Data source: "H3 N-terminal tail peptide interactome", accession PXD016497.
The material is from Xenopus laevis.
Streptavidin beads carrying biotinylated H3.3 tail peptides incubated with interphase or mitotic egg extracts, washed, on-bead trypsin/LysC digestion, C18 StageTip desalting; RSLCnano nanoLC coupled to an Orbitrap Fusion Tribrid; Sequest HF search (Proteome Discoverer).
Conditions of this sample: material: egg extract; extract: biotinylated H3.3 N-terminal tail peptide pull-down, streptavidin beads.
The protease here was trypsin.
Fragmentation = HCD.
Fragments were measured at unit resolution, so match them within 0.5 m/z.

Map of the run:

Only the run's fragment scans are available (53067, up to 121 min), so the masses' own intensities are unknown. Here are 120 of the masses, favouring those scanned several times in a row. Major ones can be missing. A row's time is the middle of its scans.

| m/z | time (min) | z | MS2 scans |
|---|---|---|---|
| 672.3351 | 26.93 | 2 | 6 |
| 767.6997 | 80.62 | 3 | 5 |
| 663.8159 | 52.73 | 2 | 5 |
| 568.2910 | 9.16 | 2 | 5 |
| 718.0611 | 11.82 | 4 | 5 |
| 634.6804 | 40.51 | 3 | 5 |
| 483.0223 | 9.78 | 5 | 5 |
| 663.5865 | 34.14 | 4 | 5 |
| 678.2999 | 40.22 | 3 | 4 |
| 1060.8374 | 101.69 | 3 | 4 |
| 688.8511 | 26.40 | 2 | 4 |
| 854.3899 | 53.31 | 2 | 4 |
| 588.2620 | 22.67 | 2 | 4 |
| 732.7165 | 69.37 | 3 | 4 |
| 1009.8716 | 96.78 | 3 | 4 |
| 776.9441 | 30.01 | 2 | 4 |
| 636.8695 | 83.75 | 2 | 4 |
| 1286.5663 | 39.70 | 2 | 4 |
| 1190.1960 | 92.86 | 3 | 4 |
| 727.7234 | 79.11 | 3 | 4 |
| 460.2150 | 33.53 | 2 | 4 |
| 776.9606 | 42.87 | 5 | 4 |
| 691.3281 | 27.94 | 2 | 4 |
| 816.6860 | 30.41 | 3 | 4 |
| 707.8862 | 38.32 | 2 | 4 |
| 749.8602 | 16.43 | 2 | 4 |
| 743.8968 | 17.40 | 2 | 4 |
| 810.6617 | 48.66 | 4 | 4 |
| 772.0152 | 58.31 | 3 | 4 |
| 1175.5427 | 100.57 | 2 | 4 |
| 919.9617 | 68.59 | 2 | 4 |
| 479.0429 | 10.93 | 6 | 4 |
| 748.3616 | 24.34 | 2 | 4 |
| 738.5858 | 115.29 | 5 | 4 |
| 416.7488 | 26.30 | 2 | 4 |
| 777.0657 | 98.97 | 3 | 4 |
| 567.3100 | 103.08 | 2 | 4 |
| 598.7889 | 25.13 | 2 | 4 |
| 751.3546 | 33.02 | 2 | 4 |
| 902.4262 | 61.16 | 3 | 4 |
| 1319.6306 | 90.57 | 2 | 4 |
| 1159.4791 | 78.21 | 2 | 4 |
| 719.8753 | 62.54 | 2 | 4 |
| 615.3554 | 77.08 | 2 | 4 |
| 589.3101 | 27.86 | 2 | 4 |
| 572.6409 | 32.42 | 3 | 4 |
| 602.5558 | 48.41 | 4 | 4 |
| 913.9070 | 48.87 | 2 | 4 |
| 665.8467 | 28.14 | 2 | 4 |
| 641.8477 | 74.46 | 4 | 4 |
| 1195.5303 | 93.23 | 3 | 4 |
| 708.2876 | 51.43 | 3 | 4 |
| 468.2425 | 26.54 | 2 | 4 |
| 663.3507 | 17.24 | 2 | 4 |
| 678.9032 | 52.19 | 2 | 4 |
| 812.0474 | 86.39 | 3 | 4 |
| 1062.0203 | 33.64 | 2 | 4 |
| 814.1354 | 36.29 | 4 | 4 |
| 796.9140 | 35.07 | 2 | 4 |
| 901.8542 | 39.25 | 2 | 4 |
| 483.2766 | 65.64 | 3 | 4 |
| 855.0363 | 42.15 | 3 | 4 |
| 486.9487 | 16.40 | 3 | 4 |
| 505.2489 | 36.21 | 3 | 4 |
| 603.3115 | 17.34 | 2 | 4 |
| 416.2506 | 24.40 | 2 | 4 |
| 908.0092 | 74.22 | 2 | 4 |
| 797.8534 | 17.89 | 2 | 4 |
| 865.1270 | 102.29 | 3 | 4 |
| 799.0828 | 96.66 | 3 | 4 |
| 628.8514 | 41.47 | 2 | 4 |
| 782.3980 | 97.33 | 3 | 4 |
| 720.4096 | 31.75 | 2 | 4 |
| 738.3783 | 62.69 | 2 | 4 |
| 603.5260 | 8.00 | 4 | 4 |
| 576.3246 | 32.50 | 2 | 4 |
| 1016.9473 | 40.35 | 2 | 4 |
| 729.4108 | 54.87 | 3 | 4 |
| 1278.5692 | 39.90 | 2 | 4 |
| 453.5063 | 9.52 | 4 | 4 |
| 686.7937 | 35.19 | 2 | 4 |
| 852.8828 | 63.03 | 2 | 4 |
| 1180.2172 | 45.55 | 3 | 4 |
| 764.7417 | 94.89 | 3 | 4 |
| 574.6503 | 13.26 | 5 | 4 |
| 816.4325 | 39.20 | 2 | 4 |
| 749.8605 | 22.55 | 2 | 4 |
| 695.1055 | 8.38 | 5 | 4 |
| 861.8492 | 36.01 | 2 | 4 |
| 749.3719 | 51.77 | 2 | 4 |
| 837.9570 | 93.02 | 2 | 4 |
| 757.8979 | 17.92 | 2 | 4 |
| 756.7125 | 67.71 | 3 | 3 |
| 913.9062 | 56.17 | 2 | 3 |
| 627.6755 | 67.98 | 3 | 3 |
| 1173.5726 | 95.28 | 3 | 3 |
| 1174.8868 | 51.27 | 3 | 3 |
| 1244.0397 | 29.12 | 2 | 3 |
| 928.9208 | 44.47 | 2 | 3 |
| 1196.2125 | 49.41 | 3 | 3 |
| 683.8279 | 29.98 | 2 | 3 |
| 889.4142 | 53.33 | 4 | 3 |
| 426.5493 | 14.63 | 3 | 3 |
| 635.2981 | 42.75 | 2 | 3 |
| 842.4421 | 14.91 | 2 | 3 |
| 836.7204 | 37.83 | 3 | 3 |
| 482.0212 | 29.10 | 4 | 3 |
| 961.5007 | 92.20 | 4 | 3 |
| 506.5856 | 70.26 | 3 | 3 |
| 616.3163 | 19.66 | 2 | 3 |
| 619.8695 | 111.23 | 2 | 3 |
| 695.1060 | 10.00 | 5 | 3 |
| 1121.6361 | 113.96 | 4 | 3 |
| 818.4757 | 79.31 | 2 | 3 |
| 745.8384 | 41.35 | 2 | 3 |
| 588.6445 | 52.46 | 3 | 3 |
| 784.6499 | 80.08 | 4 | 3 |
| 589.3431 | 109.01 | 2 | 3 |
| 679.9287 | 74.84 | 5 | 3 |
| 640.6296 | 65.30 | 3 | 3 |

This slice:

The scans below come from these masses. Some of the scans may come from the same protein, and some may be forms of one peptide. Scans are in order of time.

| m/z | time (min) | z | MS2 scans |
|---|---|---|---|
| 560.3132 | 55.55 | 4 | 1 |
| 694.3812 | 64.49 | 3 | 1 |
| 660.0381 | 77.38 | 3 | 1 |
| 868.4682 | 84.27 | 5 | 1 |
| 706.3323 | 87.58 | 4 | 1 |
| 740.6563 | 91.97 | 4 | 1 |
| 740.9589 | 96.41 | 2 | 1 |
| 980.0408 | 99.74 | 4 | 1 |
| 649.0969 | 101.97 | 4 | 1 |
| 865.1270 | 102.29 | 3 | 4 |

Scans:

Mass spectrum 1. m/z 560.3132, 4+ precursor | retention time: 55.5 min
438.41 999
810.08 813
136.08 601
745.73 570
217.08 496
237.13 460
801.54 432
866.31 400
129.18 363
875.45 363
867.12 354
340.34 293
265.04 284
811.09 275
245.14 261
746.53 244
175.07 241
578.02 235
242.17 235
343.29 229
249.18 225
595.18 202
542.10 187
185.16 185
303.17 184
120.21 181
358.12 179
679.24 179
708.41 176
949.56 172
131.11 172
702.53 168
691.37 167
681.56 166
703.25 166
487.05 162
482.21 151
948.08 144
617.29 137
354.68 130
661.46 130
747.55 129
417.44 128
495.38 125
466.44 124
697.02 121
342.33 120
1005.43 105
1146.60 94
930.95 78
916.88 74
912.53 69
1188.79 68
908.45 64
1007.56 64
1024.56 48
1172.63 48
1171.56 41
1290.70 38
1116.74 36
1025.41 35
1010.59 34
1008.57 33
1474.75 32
Candidate: IQTYLQSTRPIIDLYEKR with an M+1 precursor
Est. probability: 99%
Peak identities: 810.08 y13²⁺; 136.08 imm. Y; 745.73 y12²⁺; 217.08 y3²⁺; 866.31 y14²⁺; 175.07 y1; 242.17 b2; 343.29 b3; 595.18 y4 or b10²⁺; 303.17 y2; 708.41 y5; 702.53 y11²⁺; 691.37 y5-NH3; 948.08 y15²⁺; 354.68 y5²⁺; 1146.60 y9; 1188.79 b10; 1171.56 b10-NH3

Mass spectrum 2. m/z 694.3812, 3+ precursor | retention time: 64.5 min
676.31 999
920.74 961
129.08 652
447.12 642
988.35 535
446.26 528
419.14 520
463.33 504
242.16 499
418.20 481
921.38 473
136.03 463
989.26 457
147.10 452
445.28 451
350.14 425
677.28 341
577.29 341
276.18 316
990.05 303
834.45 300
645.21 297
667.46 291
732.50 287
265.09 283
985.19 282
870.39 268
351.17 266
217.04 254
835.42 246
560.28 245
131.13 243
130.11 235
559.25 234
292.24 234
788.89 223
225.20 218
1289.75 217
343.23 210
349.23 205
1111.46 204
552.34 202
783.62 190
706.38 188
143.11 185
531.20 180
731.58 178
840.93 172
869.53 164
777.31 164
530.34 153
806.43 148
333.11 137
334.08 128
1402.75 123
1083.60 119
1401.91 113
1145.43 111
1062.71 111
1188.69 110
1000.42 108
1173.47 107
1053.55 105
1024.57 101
Candidate: IQTYLQSTRPIIDLYEK
Est. probability: 99%
Peak identities: 920.74 y15²⁺; 129.08 y1-H2O; 242.16 b2; 136.03 imm. Y; 147.10 y1; 276.18 y2; 834.45 b7; 667.46 y5; 870.39 y14²⁺; 788.89 y13²⁺; 225.20 b2-NH3; 343.23 b3; 552.34 y4; 806.43 a7; 1188.69 b10

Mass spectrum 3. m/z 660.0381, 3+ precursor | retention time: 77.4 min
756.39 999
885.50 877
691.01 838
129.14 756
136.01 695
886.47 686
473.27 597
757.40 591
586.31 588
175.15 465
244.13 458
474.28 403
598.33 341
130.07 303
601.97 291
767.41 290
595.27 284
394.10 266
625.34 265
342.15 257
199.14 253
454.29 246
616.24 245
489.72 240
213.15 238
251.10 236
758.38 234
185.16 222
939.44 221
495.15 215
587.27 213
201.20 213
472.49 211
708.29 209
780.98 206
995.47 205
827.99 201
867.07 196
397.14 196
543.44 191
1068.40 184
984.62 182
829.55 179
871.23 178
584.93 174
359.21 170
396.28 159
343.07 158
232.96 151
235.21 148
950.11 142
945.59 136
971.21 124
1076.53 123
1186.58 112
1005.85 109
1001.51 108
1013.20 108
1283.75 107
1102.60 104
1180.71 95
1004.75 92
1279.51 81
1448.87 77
Candidate: VLKEQPPDSVEGLLNALR
Est. probability: 99%
Peak identities: 756.39 y7; 885.50 y8; 691.01 y13²⁺; 473.27 y4; 757.40 y7 iso1; 586.31 y5; 175.15 y1; 598.33 b5; 454.29 b8²⁺; 213.15 b2; 185.16 a2; 587.27 y5 iso1; 984.62 y9; 584.93 y11-H2O²⁺; 359.21 y3; 1076.53 b10-NH3; 1186.58 y11; 1283.75 y12; 1279.51 b12

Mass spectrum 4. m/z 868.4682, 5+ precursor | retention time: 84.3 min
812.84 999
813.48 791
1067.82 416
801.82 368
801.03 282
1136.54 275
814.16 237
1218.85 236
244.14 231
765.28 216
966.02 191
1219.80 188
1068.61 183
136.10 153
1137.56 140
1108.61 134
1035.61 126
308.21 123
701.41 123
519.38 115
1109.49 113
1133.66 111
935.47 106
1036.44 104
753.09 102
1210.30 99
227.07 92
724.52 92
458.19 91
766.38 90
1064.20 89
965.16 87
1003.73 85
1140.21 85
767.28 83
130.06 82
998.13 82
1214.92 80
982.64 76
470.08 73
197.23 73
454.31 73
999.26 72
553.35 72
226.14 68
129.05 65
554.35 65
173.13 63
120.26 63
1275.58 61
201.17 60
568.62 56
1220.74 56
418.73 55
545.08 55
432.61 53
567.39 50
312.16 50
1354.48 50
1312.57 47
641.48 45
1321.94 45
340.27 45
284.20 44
Candidate: no peptide assigned

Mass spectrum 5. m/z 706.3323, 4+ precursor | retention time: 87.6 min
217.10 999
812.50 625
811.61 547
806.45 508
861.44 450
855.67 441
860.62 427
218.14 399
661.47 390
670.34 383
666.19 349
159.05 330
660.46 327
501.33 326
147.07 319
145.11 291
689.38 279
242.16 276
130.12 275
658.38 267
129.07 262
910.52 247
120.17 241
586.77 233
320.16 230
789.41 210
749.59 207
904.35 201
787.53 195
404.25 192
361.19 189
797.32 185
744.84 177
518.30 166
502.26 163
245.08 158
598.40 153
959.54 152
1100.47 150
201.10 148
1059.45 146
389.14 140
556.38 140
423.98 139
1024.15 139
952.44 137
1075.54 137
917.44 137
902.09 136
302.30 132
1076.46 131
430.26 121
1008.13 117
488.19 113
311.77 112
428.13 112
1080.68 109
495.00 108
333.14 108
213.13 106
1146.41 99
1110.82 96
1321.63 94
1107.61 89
Candidate: unidentified

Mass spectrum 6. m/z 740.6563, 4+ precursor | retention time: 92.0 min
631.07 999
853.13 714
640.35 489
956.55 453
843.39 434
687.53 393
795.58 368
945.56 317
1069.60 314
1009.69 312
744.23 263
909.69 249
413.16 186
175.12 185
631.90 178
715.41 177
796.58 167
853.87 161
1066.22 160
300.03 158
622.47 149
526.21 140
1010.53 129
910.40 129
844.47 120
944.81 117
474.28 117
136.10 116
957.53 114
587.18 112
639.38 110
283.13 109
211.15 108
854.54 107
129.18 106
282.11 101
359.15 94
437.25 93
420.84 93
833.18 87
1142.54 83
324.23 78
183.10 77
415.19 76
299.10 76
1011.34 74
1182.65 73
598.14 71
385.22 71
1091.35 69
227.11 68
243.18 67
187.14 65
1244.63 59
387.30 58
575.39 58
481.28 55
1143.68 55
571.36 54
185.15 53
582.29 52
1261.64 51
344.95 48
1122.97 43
Candidate: EGNASGVTLLEALDCIIPPQRPTAKPLR
Est. probability: 99%
Peak identities: 631.07 y11²⁺; 853.13 y15²⁺; 687.53 y12²⁺; 795.58 y14²⁺; 1009.69 y18²⁺; 744.23 y13²⁺; 909.69 y16²⁺; 175.12 y1; 1066.22 y19²⁺; 587.18 a7; 283.13 b3-H2O; 1142.54 b12; 598.14 b7-NH3; 385.22 y3; 187.14 b2; 1143.68 b12 iso1; 582.29 y10²⁺; 1122.97 y20²⁺

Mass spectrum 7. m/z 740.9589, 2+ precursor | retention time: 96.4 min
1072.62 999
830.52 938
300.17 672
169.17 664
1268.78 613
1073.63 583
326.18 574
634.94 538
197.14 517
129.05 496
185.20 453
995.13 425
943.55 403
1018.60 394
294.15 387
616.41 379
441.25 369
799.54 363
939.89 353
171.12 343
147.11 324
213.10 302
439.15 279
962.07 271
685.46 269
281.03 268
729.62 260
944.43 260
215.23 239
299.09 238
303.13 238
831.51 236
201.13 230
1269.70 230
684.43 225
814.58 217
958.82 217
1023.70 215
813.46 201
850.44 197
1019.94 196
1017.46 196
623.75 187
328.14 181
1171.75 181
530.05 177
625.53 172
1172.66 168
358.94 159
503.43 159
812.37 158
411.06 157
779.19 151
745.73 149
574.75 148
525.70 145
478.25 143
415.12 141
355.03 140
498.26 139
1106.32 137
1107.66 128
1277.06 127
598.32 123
Candidate: IVPVEITISLLQR
Est. probability: 99%
Peak identities: 1072.62 y9; 830.52 y7; 1268.78 y11; 1073.63 y9 iso1; 634.94 y11²⁺; 185.20 a2; 943.55 y8; 616.41 y5; 213.10 b2; 944.43 y8 iso1; 303.13 y2; 831.51 y7 iso1; 1269.70 y11 iso1; 684.43 y12²⁺; 813.46 y7-NH3; 1171.75 y10; 1172.66 y10 iso1; 598.32 y5-H2O

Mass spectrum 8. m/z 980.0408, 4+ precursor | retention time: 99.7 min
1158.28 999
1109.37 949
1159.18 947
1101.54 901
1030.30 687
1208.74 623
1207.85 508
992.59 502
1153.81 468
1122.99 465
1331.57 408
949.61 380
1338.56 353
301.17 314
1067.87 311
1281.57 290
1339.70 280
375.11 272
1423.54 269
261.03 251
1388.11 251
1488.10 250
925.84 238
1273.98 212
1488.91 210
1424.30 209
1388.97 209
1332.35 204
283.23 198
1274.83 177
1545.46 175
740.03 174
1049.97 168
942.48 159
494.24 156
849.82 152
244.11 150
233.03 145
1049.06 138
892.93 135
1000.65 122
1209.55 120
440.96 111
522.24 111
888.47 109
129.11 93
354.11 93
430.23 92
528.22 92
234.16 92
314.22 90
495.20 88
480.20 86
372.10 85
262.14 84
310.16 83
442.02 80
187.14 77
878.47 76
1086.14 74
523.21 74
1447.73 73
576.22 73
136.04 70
Candidate: EGNASGVTLLEALDCIIPPQRPTAKPLRLPLQDVYK with an M+1 precursor
Est. probability: 90%
Peak identities: 1109.37 y19²⁺; 1101.54 y29³⁺; 1030.30 y27³⁺; 992.59 y26³⁺; 1153.81 y31³⁺; 1331.57 y23²⁺; 949.61 y25³⁺; 301.17 b3; 1067.87 y28³⁺; 1423.54 y25²⁺; 1388.11 y24²⁺; 1488.10 y26²⁺; 925.84 y24³⁺; 1273.98 y22²⁺; 283.23 b3-H2O; 740.03 y19³⁺; 942.48 b10; 849.82 y22³⁺; 129.11 y1-H2O; 354.11 b4-H2O; 372.10 b4; 310.16 y2; 187.14 b2; 136.04 imm. Y

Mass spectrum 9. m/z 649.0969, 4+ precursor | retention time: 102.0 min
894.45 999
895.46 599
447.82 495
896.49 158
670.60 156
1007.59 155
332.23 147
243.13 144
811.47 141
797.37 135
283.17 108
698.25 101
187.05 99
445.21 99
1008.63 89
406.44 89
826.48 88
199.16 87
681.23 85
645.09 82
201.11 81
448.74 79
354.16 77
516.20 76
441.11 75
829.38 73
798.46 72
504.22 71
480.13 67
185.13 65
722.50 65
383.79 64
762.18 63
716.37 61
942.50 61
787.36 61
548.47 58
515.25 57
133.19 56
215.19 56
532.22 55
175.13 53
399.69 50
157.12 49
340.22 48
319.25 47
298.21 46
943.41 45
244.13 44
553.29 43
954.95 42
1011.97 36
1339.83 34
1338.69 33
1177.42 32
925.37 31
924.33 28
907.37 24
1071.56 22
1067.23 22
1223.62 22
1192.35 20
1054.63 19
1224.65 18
Compared with scan 6, this peptide measures about 366.24 Da lighter. Shared peaks include that scan's b2. Moved by the same mass, divided by the ion's charge: that scan's y11²⁺ to 447.82 (y8²⁺ here), y18²⁺ to 826.48 (y15²⁺ here).
Candidate: EGNASGVTLLEALDCIIPPQRPTAK
Est. probability: 99%
Peak identities: 894.45 y8; 895.46 y8 iso1; 447.82 y8²⁺; 1007.59 y9; 811.47 b9-H2O; 797.37 y7; 283.17 b3-H2O; 698.25 b8-H2O; 187.05 b2; 1008.63 y9 iso1; 826.48 y15²⁺; 201.11 y2-NH3; 354.16 b4-H2O; 516.20 b6; 441.11 b5-H2O; 829.38 b9; 798.46 y7 iso1; 762.18 y14²⁺; 716.37 b8; 942.50 b10; 319.25 y3; 943.41 b10 iso1; 1339.83 y12 iso1; 1338.69 y12; 925.37 b10-NH3; 1071.56 b11

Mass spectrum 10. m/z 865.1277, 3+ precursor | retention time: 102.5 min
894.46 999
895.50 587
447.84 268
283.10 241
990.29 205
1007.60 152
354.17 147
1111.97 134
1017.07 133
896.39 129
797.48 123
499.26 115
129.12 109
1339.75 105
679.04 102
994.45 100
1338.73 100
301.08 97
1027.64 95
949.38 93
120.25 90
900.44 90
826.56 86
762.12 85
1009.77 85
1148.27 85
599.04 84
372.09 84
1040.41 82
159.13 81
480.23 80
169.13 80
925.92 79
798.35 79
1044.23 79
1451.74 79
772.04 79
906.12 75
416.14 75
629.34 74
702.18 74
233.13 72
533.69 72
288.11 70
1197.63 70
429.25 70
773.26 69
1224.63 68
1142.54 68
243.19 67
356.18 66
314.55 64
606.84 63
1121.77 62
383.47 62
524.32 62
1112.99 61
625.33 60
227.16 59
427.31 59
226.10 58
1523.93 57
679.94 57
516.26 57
The same neutral mass as scan 9, at another charge. The peaks in common include that scan's b6, y7, y8, y8²⁺, y9, y12, y14²⁺ and y15²⁺.
Candidate: EGNASGVTLLEALDCIIPPQRPTAK
Est. probability: 99%
Peak identities: 894.46 y8; 895.50 y8 iso1; 447.84 y8²⁺; 283.10 b3-H2O; 990.29 y18²⁺; 1007.60 y9; 354.17 b4-H2O; 1111.97 y21²⁺; 797.48 y7; 499.26 b6-NH3; 129.12 y1-H2O; 1338.73 y12; 301.08 b3; 826.56 y15²⁺; 762.12 y14²⁺; 372.09 b4; 159.13 a2; 169.13 b2-H2O; 798.35 y7 iso1; 1451.74 y13; 416.14 y4; 1142.54 b12; 516.26 b6

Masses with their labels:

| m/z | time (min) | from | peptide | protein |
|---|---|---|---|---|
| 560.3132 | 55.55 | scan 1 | IQTYLQSTRPIIDLYEKR with an M+1 precursor | cmpk1 |
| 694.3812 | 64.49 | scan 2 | IQTYLQSTRPIIDLYEK | cmpk1 |
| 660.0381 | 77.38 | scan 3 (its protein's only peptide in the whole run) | VLKEQPPDSVEGLLNALR | cyria.S (rests on one peptide) |
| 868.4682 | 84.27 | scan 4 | unknown | - |
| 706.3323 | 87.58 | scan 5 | unknown | - |
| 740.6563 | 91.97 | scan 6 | EGNASGVTLLEALDCIIPPQRPTAKPLR | eef1ao |
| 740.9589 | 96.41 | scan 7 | IVPVEITISLLQR | cmpk1 |
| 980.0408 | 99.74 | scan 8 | EGNASGVTLLEALDCIIPPQRPTAKPLRLPLQDVYK with an M+1 precursor | eef1ao |
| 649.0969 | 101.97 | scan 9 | EGNASGVTLLEALDCIIPPQRPTAK | eef1ao |
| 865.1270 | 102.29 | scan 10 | EGNASGVTLLEALDCIIPPQRPTAK | eef1ao |

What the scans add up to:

- Scans 1, 2 and 7: 3 peptides of UMP-CMP kinase (cmpk1, Q7ZX23). These scans cover residues 62-74 and 152-169 of its 193 residues.
- Scans 6, 8, 9 and 10: 3 peptides of Elongation factor 1-alpha, oocyte form (eef1ao, P17507). These scans cover residues 220-255 of its 461 residues.